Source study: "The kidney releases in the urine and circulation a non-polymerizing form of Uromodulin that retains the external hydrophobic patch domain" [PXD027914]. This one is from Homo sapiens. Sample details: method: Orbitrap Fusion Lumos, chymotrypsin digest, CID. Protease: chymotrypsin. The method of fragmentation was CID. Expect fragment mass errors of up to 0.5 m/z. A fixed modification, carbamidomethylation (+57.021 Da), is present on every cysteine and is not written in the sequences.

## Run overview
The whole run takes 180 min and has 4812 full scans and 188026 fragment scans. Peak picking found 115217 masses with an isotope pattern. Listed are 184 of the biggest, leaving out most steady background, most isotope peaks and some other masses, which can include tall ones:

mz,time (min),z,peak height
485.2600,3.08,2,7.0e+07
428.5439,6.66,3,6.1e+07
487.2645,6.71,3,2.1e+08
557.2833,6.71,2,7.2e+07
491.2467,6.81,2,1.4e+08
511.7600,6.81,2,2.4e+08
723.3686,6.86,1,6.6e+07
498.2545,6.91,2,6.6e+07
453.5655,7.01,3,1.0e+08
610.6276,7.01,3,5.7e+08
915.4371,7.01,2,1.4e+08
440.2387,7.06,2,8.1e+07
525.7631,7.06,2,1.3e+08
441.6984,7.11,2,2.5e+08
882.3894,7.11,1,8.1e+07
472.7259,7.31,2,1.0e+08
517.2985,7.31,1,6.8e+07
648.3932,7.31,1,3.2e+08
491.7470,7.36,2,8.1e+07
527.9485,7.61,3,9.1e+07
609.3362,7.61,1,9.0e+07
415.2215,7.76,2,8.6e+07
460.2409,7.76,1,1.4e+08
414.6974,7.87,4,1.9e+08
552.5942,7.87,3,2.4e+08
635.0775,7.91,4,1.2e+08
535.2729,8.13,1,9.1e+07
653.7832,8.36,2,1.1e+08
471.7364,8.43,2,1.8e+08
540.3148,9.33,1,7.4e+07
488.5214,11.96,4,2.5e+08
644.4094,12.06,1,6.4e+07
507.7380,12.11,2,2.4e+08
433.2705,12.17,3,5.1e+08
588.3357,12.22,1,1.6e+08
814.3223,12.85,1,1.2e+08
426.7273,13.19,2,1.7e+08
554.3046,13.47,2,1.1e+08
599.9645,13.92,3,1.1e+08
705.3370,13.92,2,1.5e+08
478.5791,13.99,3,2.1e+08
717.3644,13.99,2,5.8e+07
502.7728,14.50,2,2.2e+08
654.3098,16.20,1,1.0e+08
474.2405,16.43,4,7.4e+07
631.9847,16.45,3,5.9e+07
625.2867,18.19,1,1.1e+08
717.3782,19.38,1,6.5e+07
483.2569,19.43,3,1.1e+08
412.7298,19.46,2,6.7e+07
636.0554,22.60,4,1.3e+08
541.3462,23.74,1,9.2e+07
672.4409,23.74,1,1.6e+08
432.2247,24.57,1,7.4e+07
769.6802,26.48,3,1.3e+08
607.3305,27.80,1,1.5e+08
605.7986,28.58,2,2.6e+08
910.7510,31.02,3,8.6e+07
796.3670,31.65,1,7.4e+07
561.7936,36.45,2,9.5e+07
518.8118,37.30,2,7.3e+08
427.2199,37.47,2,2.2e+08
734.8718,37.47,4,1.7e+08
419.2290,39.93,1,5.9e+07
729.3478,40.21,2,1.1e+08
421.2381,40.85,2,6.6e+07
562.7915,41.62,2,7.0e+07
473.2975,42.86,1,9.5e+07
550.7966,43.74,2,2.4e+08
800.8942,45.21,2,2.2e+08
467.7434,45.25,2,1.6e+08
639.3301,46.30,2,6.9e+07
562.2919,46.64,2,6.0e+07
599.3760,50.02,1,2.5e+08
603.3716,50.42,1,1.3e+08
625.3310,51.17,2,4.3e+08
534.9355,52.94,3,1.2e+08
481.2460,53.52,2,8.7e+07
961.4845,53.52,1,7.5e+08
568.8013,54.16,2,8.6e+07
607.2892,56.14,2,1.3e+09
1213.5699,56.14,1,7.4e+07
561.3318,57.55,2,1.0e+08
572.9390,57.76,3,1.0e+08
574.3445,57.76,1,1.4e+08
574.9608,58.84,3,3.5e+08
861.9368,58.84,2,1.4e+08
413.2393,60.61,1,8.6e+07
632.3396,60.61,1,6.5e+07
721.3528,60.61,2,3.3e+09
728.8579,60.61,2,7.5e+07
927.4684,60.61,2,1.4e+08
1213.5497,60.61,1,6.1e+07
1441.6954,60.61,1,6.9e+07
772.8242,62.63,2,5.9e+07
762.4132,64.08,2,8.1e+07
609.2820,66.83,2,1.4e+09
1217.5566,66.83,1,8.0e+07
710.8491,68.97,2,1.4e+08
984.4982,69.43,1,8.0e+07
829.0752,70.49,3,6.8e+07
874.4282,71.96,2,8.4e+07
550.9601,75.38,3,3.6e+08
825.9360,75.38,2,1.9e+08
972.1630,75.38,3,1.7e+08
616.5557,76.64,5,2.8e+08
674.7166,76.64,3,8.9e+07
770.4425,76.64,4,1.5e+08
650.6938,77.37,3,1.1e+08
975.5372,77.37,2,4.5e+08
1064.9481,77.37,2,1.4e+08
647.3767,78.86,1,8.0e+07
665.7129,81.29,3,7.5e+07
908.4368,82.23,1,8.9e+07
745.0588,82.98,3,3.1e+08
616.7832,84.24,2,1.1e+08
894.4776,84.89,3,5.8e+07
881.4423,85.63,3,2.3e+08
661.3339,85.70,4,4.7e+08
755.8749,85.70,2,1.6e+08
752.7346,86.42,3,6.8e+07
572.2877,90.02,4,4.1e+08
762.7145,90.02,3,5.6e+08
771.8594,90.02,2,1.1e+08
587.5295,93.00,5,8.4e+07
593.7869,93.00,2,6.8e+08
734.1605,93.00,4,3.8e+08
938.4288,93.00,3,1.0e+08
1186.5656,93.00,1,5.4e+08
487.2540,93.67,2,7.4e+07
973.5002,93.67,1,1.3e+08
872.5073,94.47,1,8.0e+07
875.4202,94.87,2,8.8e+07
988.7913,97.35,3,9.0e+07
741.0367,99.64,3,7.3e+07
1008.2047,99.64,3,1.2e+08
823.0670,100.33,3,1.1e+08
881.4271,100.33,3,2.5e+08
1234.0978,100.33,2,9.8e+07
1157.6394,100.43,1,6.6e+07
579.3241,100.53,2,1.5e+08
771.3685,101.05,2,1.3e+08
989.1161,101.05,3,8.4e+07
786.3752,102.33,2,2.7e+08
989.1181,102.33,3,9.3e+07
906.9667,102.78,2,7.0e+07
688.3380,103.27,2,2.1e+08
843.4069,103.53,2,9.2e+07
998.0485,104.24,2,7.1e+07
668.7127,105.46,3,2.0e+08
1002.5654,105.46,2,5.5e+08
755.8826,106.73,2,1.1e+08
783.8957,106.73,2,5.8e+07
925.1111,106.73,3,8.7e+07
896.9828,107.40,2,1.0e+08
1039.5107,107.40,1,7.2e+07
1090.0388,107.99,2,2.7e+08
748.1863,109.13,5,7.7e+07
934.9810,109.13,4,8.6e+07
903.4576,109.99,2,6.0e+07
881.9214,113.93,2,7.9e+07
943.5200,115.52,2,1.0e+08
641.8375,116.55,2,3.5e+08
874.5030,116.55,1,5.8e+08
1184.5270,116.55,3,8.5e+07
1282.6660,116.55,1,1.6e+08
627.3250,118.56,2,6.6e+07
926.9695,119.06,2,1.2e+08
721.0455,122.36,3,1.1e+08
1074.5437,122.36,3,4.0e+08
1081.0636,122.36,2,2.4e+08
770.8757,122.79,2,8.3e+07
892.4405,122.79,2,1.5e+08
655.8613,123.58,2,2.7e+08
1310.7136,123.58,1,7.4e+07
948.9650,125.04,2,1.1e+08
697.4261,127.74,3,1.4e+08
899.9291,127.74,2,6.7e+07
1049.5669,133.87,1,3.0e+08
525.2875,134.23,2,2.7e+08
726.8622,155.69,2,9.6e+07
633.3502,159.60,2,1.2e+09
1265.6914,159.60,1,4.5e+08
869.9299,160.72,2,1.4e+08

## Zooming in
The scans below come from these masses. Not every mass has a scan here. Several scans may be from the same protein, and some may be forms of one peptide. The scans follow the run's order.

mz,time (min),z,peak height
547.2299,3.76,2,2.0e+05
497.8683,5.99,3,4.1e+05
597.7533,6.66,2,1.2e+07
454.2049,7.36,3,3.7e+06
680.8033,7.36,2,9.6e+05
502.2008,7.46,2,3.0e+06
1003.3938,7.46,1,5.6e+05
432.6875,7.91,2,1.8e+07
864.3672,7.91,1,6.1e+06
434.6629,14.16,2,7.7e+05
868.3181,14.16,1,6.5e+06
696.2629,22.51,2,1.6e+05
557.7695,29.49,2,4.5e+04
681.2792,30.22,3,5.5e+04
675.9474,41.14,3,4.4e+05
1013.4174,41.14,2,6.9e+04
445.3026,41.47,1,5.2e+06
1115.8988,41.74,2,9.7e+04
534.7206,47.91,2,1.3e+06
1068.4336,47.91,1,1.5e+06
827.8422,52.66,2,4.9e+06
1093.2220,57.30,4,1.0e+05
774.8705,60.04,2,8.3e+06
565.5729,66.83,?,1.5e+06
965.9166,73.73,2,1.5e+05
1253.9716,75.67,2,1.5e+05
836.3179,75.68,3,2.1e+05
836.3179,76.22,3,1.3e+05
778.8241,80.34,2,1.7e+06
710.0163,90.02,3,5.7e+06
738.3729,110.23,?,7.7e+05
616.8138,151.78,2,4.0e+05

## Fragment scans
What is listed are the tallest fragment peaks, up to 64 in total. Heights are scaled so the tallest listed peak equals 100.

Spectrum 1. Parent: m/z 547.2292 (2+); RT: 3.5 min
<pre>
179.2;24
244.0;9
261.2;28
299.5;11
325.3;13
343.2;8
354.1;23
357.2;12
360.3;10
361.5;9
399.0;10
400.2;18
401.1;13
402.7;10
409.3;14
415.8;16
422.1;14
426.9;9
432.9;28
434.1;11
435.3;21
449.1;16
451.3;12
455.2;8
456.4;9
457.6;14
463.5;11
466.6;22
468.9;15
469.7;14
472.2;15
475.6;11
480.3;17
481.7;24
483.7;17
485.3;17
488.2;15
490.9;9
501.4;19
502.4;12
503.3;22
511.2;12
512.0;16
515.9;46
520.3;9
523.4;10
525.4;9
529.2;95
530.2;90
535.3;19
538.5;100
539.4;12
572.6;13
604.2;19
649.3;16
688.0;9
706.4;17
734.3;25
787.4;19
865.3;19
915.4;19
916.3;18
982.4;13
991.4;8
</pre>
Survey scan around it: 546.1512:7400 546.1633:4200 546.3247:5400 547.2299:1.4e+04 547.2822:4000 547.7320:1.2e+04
Peptide: IDNCRQQC
Conf.: very strong, 99%
Close rivals: n/a
Interpreted peaks:
179.2 y1
325.3 b3-H2O
343.2 b3
435.3 y3
485.3 b4-H2O
490.9 y7²⁺
503.3 b4
538.5 prec-H2O²⁺
734.3 y5-NH3
787.4 b6
865.3 y6
915.4 b7

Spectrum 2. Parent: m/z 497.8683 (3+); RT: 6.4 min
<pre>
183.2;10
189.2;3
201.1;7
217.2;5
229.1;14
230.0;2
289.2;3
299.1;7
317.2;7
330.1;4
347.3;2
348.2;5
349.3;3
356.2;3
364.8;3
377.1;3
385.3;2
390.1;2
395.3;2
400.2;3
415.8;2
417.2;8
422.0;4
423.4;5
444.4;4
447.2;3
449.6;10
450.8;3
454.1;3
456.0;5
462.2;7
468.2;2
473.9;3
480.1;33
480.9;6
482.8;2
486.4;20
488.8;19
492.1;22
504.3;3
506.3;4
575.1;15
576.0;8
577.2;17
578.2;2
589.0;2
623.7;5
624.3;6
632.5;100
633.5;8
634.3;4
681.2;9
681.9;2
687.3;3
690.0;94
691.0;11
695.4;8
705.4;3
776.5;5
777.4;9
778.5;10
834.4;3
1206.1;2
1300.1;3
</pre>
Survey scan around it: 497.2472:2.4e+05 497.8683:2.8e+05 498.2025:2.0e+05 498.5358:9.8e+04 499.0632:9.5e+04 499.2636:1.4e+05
Peptide: IDNCRQQCTCH
Conf.: very strong, 99%
Close rivals: n/a
Interpreted peaks:
201.1 a2
229.1 b2
289.2 y4²⁺
330.1 b5²⁺
449.6 b7-H2O²⁺ or b7-NH3²⁺
486.4 y7-H2O²⁺
492.1 prec-H2O³⁺
575.1 y8²⁺
577.2 y4
578.2 y4 isotope
589.0 b9²⁺
632.5 y9²⁺
681.2 y10-NH3²⁺ or y10-H2O²⁺
690.0 y10²⁺
705.4 y5

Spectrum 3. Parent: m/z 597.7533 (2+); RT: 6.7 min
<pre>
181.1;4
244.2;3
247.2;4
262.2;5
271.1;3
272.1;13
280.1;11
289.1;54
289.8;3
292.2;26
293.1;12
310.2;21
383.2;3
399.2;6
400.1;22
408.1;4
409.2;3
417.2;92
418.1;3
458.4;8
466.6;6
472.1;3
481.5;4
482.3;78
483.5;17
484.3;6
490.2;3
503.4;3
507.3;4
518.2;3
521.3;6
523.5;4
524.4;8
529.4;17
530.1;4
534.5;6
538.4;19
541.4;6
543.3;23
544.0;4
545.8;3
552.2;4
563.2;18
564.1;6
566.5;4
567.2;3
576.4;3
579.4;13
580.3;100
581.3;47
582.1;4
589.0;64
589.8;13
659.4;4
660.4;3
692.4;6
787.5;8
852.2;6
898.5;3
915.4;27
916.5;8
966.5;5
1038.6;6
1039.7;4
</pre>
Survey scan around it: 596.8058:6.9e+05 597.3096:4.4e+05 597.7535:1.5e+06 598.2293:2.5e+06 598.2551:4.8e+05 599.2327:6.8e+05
Compared with scan 1, this peptide measures about 101.05 Da heavier. Shared peaks include that scan's b4, b6 and b7. Moved by the same mass: scan 1's y1 to 280.1 (y2 here), y6 to 966.5 (y7 here).
Peptide: IDNCRQQCT
Conf.: very strong, 99%
Close rivals: n/a
Interpreted peaks:
262.2 y2-H2O
280.1 y2
408.1 y3
458.4 b7²⁺
503.4 b4
518.2 y4-H2O
538.4 b8²⁺
589.0 prec-H2O²⁺
659.4 b5
692.4 y5
787.5 b6
852.2 y6
898.5 b7-NH3
915.4 b7
916.5 b7 isotope
966.5 y7

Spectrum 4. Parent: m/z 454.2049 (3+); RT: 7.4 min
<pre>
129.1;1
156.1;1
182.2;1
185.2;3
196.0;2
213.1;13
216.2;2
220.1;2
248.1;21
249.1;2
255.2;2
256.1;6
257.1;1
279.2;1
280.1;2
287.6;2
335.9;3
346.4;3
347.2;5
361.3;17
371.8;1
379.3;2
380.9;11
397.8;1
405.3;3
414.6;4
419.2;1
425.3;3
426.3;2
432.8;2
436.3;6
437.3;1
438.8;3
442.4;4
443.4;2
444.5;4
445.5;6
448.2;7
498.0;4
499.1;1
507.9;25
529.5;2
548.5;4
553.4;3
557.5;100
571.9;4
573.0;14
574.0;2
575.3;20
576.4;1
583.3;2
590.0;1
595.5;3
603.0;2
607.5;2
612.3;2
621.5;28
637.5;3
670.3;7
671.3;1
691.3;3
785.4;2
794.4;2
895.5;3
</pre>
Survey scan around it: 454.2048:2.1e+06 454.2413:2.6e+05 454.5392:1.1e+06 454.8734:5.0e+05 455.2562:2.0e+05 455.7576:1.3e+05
Peptide: SCVTKDPCHGVT
Conf.: very strong, 99%
Close rivals: n/a
Interpreted peaks:
220.1 a2
248.1 b2
335.9 y6²⁺
346.4 b6²⁺
347.2 b3
507.9 y9²⁺
557.5 y10²⁺
571.9 b10²⁺
612.3 b11-H2O²⁺
621.5 b11²⁺
637.5 y11²⁺
670.3 y6
671.3 y6 isotope
691.3 b6
785.4 y7

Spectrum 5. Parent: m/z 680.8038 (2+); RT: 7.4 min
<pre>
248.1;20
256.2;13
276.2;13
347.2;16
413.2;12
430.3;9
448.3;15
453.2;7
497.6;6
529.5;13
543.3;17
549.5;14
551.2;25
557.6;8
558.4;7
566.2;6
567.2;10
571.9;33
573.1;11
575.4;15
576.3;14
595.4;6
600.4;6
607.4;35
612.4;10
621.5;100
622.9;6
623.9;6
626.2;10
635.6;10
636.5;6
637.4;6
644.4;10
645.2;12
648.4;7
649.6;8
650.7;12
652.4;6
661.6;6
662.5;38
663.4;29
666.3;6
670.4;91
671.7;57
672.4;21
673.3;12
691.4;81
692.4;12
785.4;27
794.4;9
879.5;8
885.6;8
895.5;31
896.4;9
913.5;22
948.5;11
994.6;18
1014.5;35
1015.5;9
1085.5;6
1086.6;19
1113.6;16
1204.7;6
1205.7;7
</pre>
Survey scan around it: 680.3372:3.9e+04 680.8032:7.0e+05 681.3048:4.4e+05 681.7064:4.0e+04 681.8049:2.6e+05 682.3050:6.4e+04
The same neutral mass as scan 4, in a different charge state and at about the same time. The peaks in common include that scan's b3, b6, b10²⁺, b11²⁺, y6, y7, y10²⁺ and y11²⁺.
Peptide: SCVTKDPCHGVT
Conf.: very strong, 99%
Close rivals: n/a
Interpreted peaks:
248.1 b2
276.2 y3
347.2 b3
413.2 y4
430.3 b4-H2O
448.3 b4
543.3 b9²⁺
557.6 y10²⁺
571.9 b10²⁺
576.3 b5
621.5 b11²⁺
637.4 y11²⁺
652.4 y6-H2O
670.4 y6
671.7 prec-H2O²⁺
691.4 b6
692.4 b6 isotope
785.4 y7
913.5 y8
948.5 b8
1014.5 y9
1015.5 y9 isotope
1085.5 b9
1113.6 y10

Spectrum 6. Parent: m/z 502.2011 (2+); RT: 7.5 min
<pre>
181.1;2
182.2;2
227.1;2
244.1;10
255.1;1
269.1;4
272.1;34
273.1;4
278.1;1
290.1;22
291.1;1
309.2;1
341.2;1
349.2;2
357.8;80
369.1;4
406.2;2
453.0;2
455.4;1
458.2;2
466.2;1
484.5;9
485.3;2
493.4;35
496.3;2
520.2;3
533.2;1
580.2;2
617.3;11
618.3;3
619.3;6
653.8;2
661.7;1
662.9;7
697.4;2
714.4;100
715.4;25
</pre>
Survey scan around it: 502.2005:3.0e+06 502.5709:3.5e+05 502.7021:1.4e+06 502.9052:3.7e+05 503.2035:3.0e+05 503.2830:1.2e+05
Peptide: ECPPNSHY
Conf.: very strong, 99%
Close rivals: n/a
Interpreted peaks:
182.2 y1
272.1 b2-H2O
290.1 b2
357.8 y6²⁺
369.1 b3-H2O
406.2 y3
493.4 prec-H2O²⁺
520.2 y4
617.3 y5
618.3 y5 isotope
714.4 y6
715.4 y6 isotope

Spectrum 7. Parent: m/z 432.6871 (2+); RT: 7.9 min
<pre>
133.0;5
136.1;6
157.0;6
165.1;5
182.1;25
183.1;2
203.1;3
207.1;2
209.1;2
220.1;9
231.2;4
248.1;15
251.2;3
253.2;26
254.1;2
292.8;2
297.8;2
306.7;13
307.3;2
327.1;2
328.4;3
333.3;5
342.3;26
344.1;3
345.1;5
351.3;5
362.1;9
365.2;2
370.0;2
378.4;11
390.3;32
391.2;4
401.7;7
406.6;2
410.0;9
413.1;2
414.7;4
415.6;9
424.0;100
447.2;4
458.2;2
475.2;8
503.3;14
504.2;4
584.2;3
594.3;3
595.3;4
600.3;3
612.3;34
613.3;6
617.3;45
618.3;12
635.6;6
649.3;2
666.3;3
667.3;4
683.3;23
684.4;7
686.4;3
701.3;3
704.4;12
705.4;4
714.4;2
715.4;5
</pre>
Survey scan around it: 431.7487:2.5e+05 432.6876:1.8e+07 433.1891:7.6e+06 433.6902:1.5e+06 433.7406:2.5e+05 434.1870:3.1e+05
Peptide: CSNIHAY
Conf.: very strong, 99%
Close rivals: n/a
Interpreted peaks:
133.0 a1
136.1 immonium Y
182.1 y1
220.1 a2
248.1 b2
253.2 y2
306.7 b5²⁺
342.3 b6²⁺
344.1 b3-H2O
345.1 b3-NH3
362.1 b3
390.3 y3
391.2 y3 isotope
424.0 prec-H2O²⁺
447.2 a4
458.2 b4-NH3
475.2 b4
503.3 y4
504.2 y4 isotope
594.3 b5-H2O
595.3 b5-NH3
600.3 y5-NH3
612.3 b5
613.3 b5 isotope
617.3 y5
618.3 y5 isotope
666.3 b6-NH3
683.3 b6
684.4 b6 isotope
686.4 y6-H2O
704.4 y6
705.4 y6 isotope

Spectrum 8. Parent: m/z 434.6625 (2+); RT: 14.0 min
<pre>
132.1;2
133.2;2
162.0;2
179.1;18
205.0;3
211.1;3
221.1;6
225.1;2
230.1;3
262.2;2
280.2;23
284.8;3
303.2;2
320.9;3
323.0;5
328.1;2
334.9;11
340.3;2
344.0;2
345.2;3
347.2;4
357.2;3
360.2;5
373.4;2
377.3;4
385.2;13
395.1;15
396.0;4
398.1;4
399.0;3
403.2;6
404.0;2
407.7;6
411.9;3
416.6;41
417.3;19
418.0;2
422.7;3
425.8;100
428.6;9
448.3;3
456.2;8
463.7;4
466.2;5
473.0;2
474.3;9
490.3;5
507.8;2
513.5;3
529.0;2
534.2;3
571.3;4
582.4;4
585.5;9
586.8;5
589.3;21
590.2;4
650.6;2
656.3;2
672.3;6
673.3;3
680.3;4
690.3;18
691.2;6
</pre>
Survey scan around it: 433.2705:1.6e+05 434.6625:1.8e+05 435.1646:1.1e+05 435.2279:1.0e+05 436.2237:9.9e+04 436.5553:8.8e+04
Peptide: ELCADTC
Conf.: very strong, 99%
Close rivals: n/a
Interpreted peaks:
179.1 y1
225.1 b2-H2O
262.2 y2-H2O
280.2 y2
385.2 b3-H2O
395.1 y3
396.0 y3 isotope
403.2 b3
404.0 b3 isotope
425.8 prec-H2O²⁺
448.3 y4-H2O
456.2 b4-H2O
466.2 y4
474.3 b4
571.3 b5-H2O
589.3 b5
590.2 b5 isotope
672.3 b6-H2O
673.3 b6-H2O isotope
690.3 b6
691.2 b6 isotope

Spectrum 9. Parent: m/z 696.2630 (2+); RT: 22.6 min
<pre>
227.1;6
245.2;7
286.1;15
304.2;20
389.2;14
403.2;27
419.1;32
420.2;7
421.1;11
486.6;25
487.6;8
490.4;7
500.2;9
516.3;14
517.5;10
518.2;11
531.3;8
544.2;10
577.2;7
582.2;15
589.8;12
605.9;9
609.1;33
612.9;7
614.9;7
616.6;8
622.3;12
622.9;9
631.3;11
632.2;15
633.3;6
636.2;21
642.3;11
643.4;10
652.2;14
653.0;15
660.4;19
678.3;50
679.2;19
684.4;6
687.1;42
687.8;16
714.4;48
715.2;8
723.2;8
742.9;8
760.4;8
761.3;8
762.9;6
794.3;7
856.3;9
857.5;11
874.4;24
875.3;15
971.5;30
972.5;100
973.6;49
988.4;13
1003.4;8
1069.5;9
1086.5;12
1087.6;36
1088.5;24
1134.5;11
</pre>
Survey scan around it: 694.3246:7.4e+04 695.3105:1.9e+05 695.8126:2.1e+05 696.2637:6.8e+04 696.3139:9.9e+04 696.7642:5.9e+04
Peptide: CPMECPPNSHY
Conf.: very strong, 99%
Close rivals: n/a
Interpreted peaks:
389.2 b3
490.4 a4
500.2 b4-H2O
518.2 b4
616.6 y10²⁺
678.3 b5
679.2 b5 isotope
687.1 prec-H2O²⁺
714.4 y6
715.2 y6 isotope
857.5 y7-NH3
874.4 y7
875.3 y7 isotope
1003.4 y8
1134.5 y9

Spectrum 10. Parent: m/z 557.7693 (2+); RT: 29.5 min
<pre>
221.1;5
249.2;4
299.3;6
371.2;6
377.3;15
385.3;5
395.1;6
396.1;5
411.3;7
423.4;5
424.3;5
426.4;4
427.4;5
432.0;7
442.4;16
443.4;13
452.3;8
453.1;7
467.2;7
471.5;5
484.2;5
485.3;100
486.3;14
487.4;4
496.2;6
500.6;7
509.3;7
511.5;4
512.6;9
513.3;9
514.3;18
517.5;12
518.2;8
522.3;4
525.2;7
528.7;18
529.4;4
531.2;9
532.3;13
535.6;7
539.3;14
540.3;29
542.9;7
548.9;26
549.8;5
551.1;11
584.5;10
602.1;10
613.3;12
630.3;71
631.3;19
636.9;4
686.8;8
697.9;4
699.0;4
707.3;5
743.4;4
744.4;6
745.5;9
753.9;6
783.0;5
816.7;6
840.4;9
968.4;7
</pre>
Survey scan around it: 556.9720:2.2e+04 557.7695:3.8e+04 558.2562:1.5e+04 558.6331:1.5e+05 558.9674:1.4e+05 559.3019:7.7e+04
Peptide: NGQACVPIQQ
Conf.: very strong, 99%
Close rivals: n/a
Interpreted peaks:
485.3 y4
486.3 y4 isotope
513.3 b5-H2O
531.2 b5
548.9 prec-H2O²⁺
584.5 y5
613.3 b6-NH3
630.3 b6
631.3 b6 isotope
744.4 y6
840.4 b8
968.4 b9

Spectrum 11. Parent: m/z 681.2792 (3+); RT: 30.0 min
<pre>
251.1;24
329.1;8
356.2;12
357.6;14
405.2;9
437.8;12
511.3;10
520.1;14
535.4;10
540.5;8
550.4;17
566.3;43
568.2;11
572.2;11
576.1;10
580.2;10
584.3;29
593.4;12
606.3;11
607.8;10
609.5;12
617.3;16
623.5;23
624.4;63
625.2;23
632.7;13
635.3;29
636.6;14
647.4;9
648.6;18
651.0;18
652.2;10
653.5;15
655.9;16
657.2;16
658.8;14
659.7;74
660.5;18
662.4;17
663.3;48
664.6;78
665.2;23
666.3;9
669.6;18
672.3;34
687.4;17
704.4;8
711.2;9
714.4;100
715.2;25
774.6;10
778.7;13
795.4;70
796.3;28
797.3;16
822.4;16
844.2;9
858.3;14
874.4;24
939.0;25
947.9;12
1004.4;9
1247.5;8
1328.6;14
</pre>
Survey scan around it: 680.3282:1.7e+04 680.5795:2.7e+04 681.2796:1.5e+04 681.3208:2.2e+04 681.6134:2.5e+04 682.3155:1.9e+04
Relative to scan 9, the neutral mass is about 650.30 Da heavier. The peaks in common include scan 9's y6 and y7. Moved by the same mass: scan 9's b5 to 1328.6 (b10 here).
Peptide: RTETFCPM(ox)ECPPNSHY
Conf.: strong, 90%
Close rivals: n/a
Interpreted peaks:
511.3 b8-H2O²⁺
520.1 y4 or b8²⁺
617.3 y5
624.4 y10²⁺
635.3 b5
655.9 b10-H2O²⁺
664.6 b10²⁺
704.4 y11²⁺ or b11-H2O²⁺
714.4 y6
795.4 b6
796.3 b6 isotope
874.4 y7
1247.5 y10
1328.6 b10

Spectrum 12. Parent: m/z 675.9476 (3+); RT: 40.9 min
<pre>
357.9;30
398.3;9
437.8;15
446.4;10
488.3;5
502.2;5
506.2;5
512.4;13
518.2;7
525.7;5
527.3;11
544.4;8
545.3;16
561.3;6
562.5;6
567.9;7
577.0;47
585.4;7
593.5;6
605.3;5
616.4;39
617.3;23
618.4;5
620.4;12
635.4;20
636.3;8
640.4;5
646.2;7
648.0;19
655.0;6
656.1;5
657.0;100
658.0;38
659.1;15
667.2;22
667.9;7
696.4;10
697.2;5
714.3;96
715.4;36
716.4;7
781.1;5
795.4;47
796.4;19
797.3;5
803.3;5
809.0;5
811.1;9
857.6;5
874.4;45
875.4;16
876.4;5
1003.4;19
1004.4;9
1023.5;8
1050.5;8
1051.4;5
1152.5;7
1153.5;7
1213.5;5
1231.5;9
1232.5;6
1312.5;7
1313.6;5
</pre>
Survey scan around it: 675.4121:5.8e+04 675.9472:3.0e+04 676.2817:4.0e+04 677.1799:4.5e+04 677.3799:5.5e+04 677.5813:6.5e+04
Compared with scan 11, this peptide measures about 15.99 Da lighter. Shared peaks include scan 11's b5, b6, y5, y6 and y7. Moved by the same mass, divided by the ion's charge: that scan's b10 to 1312.5, b10²⁺ to 657.0, y10 to 1231.5, y10²⁺ to 616.4.
Peptide: RTETFCPMECPPNSHY
Conf.: very strong, 99%
Close rivals: n/a
Interpreted peaks:
357.9 y6²⁺
398.3 b6²⁺
437.8 y7²⁺ or b7-H2O²⁺
488.3 b4
512.4 b8²⁺
577.0 b9²⁺
616.4 y10²⁺
617.3 y5
635.4 b5
636.3 b5 isotope
648.0 b10-H2O²⁺
657.0 b10²⁺
696.4 y11²⁺ or b11-H2O²⁺
714.3 y6
715.4 y6 isotope
795.4 b6
796.4 b6 isotope
811.1 b13²⁺
874.4 y7
1003.4 y8
1004.4 y8 isotope
1023.5 b8
1152.5 b9
1213.5 y10-H2O
1231.5 y10
1232.5 y10 isotope
1312.5 b10
1313.6 b10 isotope

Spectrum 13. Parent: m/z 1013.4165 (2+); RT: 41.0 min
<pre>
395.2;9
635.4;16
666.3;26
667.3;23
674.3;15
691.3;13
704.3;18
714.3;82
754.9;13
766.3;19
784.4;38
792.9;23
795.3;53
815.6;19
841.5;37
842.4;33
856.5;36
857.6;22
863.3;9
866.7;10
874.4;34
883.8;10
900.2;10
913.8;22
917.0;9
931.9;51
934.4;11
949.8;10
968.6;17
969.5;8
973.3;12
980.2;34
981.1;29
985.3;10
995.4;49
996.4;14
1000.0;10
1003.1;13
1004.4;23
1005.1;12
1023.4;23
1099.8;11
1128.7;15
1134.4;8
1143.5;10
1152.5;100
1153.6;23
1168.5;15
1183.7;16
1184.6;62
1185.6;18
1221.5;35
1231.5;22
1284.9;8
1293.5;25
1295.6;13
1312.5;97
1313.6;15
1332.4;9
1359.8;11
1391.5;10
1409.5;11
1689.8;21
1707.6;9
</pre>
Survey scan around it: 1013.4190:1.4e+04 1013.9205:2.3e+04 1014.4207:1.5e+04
The same neutral mass as scan 12, in a different charge state and at about the same time. Recurring here: scan 12's b5, b6, b8, b9, b10, y6 and y10.
Peptide: RTETFCPMECPPNSHY
Conf.: very strong, 99%
Close rivals: n/a
Interpreted peaks:
635.4 b5
714.3 y6
795.3 b6
874.4 y7 or b7-H2O
1004.4 prec-H2O²⁺
1023.4 b8
1134.4 y9
1152.5 b9
1153.6 b9 isotope
1231.5 y10
1312.5 b10
1313.6 b10 isotope
1391.5 y11
1409.5 b11
1689.8 b14-H2O
1707.6 b14

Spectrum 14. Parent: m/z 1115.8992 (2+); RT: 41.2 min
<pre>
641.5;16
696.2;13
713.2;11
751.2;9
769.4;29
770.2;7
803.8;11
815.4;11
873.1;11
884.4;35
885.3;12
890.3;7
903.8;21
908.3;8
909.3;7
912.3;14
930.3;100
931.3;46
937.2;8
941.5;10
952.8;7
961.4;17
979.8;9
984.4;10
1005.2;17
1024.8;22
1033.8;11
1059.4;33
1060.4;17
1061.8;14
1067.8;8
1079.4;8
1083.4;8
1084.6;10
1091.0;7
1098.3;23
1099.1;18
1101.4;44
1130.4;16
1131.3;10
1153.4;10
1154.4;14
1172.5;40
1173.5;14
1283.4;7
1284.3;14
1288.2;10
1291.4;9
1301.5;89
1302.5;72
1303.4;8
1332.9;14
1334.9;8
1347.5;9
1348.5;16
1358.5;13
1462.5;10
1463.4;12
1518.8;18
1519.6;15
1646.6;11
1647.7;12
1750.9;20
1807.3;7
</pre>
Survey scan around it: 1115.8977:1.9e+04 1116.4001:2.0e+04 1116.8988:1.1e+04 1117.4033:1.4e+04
Peptide: SAPPQCQDGCAEGCQCDSGF
Conf.: very strong, 99%
Close rivals: n/a
Interpreted peaks:
696.2 y6-NH3
713.2 y6
769.4 b7
770.2 b7 isotope
884.4 b8
885.3 b8 isotope
912.3 y8-H2O
930.3 y8
931.3 y8 isotope
941.5 b9
1059.4 y9
1060.4 y9 isotope
1083.4 b10-H2O
1101.4 b10
1130.4 y10
1131.3 y10 isotope
1154.4 b11-H2O
1172.5 b11
1173.5 b11 isotope
1301.5 b12
1302.5 b12 isotope
1347.5 y12
1358.5 b13
1462.5 y13
1646.6 b15
1647.7 b15 isotope

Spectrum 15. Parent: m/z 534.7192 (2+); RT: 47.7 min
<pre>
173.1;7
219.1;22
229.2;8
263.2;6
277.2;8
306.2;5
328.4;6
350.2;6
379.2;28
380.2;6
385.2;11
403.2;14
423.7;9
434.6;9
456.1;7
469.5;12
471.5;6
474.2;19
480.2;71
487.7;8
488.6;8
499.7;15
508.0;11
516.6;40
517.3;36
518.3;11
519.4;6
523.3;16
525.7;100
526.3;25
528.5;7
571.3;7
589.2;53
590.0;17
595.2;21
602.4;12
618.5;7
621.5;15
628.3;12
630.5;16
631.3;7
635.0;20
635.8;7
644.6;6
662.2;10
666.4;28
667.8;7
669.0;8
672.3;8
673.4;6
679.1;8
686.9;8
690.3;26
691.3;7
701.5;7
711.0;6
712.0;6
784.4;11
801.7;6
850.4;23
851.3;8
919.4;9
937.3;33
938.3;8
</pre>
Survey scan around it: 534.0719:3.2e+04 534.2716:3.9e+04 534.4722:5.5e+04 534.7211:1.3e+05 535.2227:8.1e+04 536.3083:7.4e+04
Relative to scan 8, the neutral mass is about 200.11 Da heavier. The peaks in common include scan 8's b3, b4, b5 and b6. Moved by the same mass: that scan's y1 to 379.2 (y3 here), y2 to 480.2 (y4 here), y3 to 595.2 (y5 here), y4 to 666.4 (y6 here).
Peptide: ELCADTCSL
Conf.: very strong, 99%
Close rivals: n/a
Interpreted peaks:
219.1 y2
379.2 y3
380.2 y3 isotope
385.2 b3-H2O
403.2 b3
456.1 b4-H2O
474.2 b4
480.2 y4
525.7 prec-H2O²⁺
571.3 b5-H2O
589.2 b5
590.0 b5 isotope
595.2 y5
666.4 y6
672.3 b6-H2O
690.3 b6
691.3 b6 isotope
850.4 b7
851.3 b7 isotope
919.4 b8-H2O
937.3 b8
938.3 b8 isotope

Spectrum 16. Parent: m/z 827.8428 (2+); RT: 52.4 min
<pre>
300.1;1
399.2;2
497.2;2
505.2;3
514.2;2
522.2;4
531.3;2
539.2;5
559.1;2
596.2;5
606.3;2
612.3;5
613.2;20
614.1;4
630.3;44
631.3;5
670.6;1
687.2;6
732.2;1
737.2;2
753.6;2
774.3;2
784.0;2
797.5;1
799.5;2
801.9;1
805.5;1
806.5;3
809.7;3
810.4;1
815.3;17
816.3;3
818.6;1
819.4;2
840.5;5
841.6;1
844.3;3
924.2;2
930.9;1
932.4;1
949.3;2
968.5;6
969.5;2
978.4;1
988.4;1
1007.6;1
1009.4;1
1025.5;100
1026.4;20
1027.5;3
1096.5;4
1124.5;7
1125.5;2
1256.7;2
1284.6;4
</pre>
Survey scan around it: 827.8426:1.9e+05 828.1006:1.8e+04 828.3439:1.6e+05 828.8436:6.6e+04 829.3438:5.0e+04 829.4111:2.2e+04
Against scan 10, the neutral mass is about 540.15 Da heavier. The peaks in common include that scan's b5, b6, b8 and b9. Shifted by that mass: that scan's y4 to 1025.5 (y8 here), y5 to 1124.5 (y9 here), y6 to 1284.6 (y10 here).
Peptide: NGQACVPIQQCGCY
Conf.: very strong, 99%
Close rivals: n/a
Interpreted peaks:
399.2 y3
531.3 b5
559.1 y4
612.3 b6-H2O
613.2 b6-NH3
614.1 b6-NH3 isotope
630.3 b6
631.3 b6 isotope
687.2 y5
815.3 y6
816.3 y6 isotope
840.5 b8
841.6 b8 isotope
968.5 b9
969.5 b9 isotope
1025.5 y8
1026.4 y8 isotope
1096.5 b10
1124.5 y9
1125.5 y9 isotope
1284.6 y10

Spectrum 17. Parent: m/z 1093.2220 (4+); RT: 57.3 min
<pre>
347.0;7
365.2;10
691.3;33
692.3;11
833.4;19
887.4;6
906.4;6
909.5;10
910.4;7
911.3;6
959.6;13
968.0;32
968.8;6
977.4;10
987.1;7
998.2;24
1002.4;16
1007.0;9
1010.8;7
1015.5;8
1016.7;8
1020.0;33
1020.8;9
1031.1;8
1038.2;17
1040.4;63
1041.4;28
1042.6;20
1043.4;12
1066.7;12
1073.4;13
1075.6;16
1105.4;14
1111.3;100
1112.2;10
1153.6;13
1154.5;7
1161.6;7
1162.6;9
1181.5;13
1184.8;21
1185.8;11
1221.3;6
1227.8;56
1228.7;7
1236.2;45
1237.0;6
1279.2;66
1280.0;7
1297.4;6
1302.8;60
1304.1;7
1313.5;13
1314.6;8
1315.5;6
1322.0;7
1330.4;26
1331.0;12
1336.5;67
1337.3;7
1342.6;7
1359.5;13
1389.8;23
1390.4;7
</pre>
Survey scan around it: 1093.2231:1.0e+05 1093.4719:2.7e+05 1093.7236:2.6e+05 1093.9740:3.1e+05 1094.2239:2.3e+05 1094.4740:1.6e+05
Peptide: SCVTKDPCHGVTCRPQETCKEQGGQGVCLPNYEATCW
Conf.: strong, 90%
Close rivals: n/a
Interpreted peaks:
365.2 y2
691.3 b6
692.3 b6 isotope
968.0 b25³⁺
1007.0 b17²⁺
1020.0 b27³⁺
1040.4 y8
1041.4 y8 isotope
1073.4 b28³⁺
1111.3 b29³⁺
1153.6 y9
1154.5 y9 isotope
1181.5 b31³⁺
1313.5 y10
1314.6 y10 isotope
1330.4 b22²⁺
1342.6 b12

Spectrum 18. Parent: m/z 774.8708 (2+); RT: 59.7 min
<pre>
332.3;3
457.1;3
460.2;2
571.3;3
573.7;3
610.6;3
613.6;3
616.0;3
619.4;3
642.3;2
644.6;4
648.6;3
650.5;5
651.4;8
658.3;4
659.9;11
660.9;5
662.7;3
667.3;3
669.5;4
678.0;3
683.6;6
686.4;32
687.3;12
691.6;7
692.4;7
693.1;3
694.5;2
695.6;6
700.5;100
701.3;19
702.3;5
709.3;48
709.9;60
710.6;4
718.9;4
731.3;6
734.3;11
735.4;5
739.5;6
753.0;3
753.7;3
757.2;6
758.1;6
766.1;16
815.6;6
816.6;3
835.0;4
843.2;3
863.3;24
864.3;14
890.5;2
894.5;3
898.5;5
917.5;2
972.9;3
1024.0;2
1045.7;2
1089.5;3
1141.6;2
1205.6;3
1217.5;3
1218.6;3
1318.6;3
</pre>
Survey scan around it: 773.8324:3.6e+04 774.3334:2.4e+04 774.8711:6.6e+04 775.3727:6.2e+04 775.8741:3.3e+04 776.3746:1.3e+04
Peptide: HNGVYYEPEQTVL
Conf.: very strong, 99%
Close rivals: n/a
Interpreted peaks:
332.3 y3
460.2 y4
659.9 b11²⁺
686.4 y6
687.3 y6 isotope
700.5 b12-H2O²⁺
709.3 b12²⁺
734.3 b6
735.4 b6 isotope
766.1 prec-H2O²⁺
863.3 b7
864.3 b7 isotope
1089.5 b9
1141.6 y9
1217.5 b10
1218.6 b10 isotope
1318.6 b11

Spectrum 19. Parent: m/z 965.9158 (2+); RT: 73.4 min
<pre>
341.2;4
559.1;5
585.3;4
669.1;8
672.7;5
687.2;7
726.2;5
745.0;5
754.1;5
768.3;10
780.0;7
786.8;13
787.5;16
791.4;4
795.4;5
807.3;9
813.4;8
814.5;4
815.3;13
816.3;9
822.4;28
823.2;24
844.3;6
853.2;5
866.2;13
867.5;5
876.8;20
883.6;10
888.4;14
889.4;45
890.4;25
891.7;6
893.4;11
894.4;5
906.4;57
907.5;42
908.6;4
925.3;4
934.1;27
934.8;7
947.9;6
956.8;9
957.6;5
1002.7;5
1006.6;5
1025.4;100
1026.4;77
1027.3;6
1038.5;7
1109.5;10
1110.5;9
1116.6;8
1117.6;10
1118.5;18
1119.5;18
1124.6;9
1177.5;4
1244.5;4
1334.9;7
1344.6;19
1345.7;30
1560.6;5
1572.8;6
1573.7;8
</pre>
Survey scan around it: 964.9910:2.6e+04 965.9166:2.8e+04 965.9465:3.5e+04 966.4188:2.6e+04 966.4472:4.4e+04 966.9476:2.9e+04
Compared with scan 16, the neutral mass is about 276.15 Da heavier. The peaks in common include that scan's y5, y6, y8 and y9. Shifted by that mass: that scan's b5 to 807.3 (b7 here), b6 to 906.4 (b8 here), b8 to 1116.6 (b10 here), b9 to 1244.5 (b11 here).
Peptide: LYNGQACVPIQQCGCY
Conf.: strong, 90%
Close rivals: n/a
Interpreted peaks:
669.1 y5-H2O
687.2 y5
807.3 b7
815.3 y6
816.3 y6 isotope
888.4 b8-H2O
889.4 b8-NH3
890.4 b8-NH3 isotope
906.4 b8
907.5 b8 isotope
956.8 prec-H2O²⁺
1025.4 y8
1026.4 y8 isotope
1116.6 b10
1124.6 y9
1244.5 b11
1344.6 a12
1572.8 b14-NH3

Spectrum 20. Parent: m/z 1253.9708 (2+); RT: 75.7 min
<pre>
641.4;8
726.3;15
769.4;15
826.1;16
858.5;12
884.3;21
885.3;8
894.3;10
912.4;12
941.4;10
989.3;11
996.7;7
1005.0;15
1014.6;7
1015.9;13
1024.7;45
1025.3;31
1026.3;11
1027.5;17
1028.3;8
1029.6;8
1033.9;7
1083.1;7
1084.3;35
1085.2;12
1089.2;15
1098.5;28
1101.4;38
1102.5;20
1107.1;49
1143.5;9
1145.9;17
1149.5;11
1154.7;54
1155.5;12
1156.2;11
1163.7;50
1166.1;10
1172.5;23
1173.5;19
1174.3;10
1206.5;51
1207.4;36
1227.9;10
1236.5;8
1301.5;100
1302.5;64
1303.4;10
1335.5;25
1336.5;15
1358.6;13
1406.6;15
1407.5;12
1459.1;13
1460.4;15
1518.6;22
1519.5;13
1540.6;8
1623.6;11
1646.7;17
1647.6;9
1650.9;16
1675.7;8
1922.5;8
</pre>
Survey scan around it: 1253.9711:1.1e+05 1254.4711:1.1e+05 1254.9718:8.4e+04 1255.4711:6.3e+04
Relative to scan 14, the neutral mass is about 276.14 Da heavier. Shared peaks include that scan's b7, b8, b9, b10, b11, b12, b13 and b15. Moved by the same mass: that scan's y6 to 989.3 (y8 here), y8 to 1206.5 (y10 here), y9 to 1335.5 (y11 here), y10 to 1406.6 (y12 here), y12 to 1623.6 (y14 here).
Peptide: SAPPQCQDGCAEGCQCDSGFLY
Conf.: strong, 90%
Close rivals: n/a
Interpreted peaks:
641.4 b6
769.4 b7
884.3 b8
885.3 b8 isotope
941.4 b9
989.3 y8
1101.4 b10
1102.5 b10 isotope
1149.5 y9
1155.5 b11-NH3
1172.5 b11
1173.5 b11 isotope
1206.5 y10
1207.4 y10 isotope
1301.5 b12
1302.5 b12 isotope
1335.5 y11
1336.5 y11 isotope
1358.6 b13
1406.6 y12
1407.5 y12 isotope
1518.6 b14
1519.5 b14 isotope
1623.6 y14
1646.7 b15
1647.6 b15 isotope

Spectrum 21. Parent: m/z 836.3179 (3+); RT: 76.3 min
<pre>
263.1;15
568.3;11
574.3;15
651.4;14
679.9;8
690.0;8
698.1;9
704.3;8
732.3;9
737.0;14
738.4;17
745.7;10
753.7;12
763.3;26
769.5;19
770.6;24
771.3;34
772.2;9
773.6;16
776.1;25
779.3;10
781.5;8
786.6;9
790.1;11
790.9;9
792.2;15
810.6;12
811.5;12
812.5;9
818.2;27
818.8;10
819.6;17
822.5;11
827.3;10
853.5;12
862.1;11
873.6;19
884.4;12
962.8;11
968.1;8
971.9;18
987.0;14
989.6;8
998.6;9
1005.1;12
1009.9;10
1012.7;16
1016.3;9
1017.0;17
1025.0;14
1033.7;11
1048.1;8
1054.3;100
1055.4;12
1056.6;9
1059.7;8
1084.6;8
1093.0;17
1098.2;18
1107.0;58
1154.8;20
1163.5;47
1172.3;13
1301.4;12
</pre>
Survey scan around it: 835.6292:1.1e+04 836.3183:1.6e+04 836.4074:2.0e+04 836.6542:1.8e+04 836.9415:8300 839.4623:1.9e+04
The same neutral mass as scan 20, in a different charge state. Shared peaks include that scan's b7, b8, b11, b12 and y8.
Peptide: SAPPQCQDGCAEGCQCDSGFLY
Conf.: weak, 60%
Close rivals: anything else, weak, 40%
Interpreted peaks:
568.3 y5-H2O
651.4 b12²⁺
679.9 b13²⁺
769.5 b7
884.4 b8
989.6 y8
1005.1 b18²⁺
1033.7 b19²⁺
1107.0 b20²⁺
1163.5 b21²⁺
1172.3 b11
1301.4 b12

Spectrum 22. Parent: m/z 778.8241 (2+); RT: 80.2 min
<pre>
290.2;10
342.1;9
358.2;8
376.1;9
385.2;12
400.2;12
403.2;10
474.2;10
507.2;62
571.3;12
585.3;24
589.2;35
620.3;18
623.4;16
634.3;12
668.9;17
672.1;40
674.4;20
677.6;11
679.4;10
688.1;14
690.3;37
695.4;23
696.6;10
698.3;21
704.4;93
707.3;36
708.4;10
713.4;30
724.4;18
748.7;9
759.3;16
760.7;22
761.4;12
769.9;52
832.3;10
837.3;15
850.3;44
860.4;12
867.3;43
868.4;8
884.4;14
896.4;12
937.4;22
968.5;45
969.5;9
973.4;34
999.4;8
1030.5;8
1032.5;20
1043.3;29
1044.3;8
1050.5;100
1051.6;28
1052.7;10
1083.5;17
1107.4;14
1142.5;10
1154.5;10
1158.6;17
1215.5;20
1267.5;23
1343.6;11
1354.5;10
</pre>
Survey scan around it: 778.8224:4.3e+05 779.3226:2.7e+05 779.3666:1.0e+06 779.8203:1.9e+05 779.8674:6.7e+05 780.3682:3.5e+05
Compared with scan 15, this peptide measures about 488.21 Da heavier. The peaks in common include that scan's b3, b4, b5, b6, b7 and b8. Moved by the same mass: scan 15's y2 to 707.3 (y7 here), y3 to 867.3 (y8 here), y4 to 968.5 (y9 here), y5 to 1083.5 (y10 here), y6 to 1154.5 (y11 here).
Peptide: ELCADTCSLGCSAL
Conf.: very strong, 99%
Close rivals: n/a
Interpreted peaks:
290.2 y3
385.2 b3-H2O
403.2 b3
474.2 b4
507.2 y5
571.3 b5-H2O
589.2 b5
620.3 y6
690.3 b6
707.3 y7
708.4 y7 isotope
769.9 prec-H2O²⁺
832.3 b7-H2O
850.3 b7
867.3 y8
868.4 y8 isotope
937.4 b8
968.5 y9
969.5 y9 isotope
1032.5 b9-H2O
1050.5 b9
1051.6 b9 isotope
1083.5 y10
1107.4 b10
1154.5 y11
1267.5 b11
1354.5 b12

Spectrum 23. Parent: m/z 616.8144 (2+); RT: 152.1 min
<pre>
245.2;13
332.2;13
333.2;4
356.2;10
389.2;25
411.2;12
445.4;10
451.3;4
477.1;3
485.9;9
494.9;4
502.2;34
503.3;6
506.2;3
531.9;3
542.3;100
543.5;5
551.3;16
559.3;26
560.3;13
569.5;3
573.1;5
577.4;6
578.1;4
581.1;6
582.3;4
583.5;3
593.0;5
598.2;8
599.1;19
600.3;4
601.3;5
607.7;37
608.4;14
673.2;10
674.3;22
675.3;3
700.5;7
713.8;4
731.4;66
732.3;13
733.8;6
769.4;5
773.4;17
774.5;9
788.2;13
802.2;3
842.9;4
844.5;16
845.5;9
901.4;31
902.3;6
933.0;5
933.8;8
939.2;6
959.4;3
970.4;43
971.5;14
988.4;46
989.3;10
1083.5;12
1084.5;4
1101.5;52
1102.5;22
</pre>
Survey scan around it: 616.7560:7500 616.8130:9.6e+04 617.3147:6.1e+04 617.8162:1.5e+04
Peptide: DLCLGGGN(deam)LSIL
Conf.: strong, 95%
Close rivals: n/a
Interpreted peaks:
245.2 y2
332.2 y3
389.2 b3
445.4 y4
502.2 b4
503.3 b4 isotope
542.3 y5-H2O
559.3 b5
598.2 b6-H2O
607.7 prec-H2O²⁺
673.2 b7
674.3 y7
675.3 y7 isotope
731.4 y8
732.3 y8 isotope
788.2 b8
844.5 y9
845.5 y9 isotope
901.4 b9
902.3 b9 isotope
970.4 b10-H2O
971.5 b10-H2O isotope
988.4 b10
989.3 b10 isotope
1083.5 b11-H2O
1101.5 b11
1102.5 b11 isotope

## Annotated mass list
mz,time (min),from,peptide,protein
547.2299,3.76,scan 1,IDNCRQQC,FCGBP
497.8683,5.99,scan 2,IDNCRQQCTCH,FCGBP
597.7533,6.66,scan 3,IDNCRQQCT,FCGBP
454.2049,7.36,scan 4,SCVTKDPCHGVT,FCGBP
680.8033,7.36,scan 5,SCVTKDPCHGVT,FCGBP
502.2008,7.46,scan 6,ECPPNSHY,FCGBP
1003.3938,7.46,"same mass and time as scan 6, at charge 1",ECPPNSHY,FCGBP
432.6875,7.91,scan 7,CSNIHAY,FCGBP
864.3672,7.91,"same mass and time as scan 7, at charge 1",CSNIHAY,FCGBP
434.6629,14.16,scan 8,ELCADTC,FCGBP
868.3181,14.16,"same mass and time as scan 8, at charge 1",ELCADTC,FCGBP
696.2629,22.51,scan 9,CPMECPPNSHY,FCGBP
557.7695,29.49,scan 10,NGQACVPIQQ,FCGBP
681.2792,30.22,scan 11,RTETFCPM(ox)ECPPNSHY,FCGBP
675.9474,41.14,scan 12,RTETFCPMECPPNSHY,FCGBP
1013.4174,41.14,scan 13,RTETFCPMECPPNSHY,FCGBP
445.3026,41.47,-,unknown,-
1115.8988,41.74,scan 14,SAPPQCQDGCAEGCQCDSGF,FCGBP
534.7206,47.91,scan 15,ELCADTCSL,FCGBP
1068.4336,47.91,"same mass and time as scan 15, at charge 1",ELCADTCSL,FCGBP
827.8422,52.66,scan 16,NGQACVPIQQCGCY,FCGBP
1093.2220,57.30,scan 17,SCVTKDPCHGVTCRPQETCKEQGGQGVCLPNYEATCW,FCGBP
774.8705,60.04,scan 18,HNGVYYEPEQTVL,FCGBP
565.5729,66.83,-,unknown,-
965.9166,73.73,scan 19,LYNGQACVPIQQCGCY,FCGBP
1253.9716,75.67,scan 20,SAPPQCQDGCAEGCQCDSGFLY,FCGBP
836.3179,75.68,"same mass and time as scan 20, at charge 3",SAPPQCQDGCAEGCQCDSGFLY,FCGBP
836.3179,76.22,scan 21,SAPPQCQDGCAEGCQCDSGFLY (uncertain),"FCGBP, if the peptide is right"
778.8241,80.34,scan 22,ELCADTCSLGCSAL,FCGBP
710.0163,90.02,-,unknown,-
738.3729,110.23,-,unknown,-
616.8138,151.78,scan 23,DLCLGGGN(deam)LSIL,FCGBP

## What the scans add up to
- Scans 1, 2, 3, 4, 5, 6, 7, 8, 9, 10, 11, 12, 13, 14, 15, 16, 17, 18, 19, 20, 22 and 23: 19 peptides of IgGFc-binding protein (FCGBP, Q9Y6R7). These scans cover residues 1490-1508, 1523-1612 and 1638-1674 of its 5405 residues. Scan 21 may belong here too.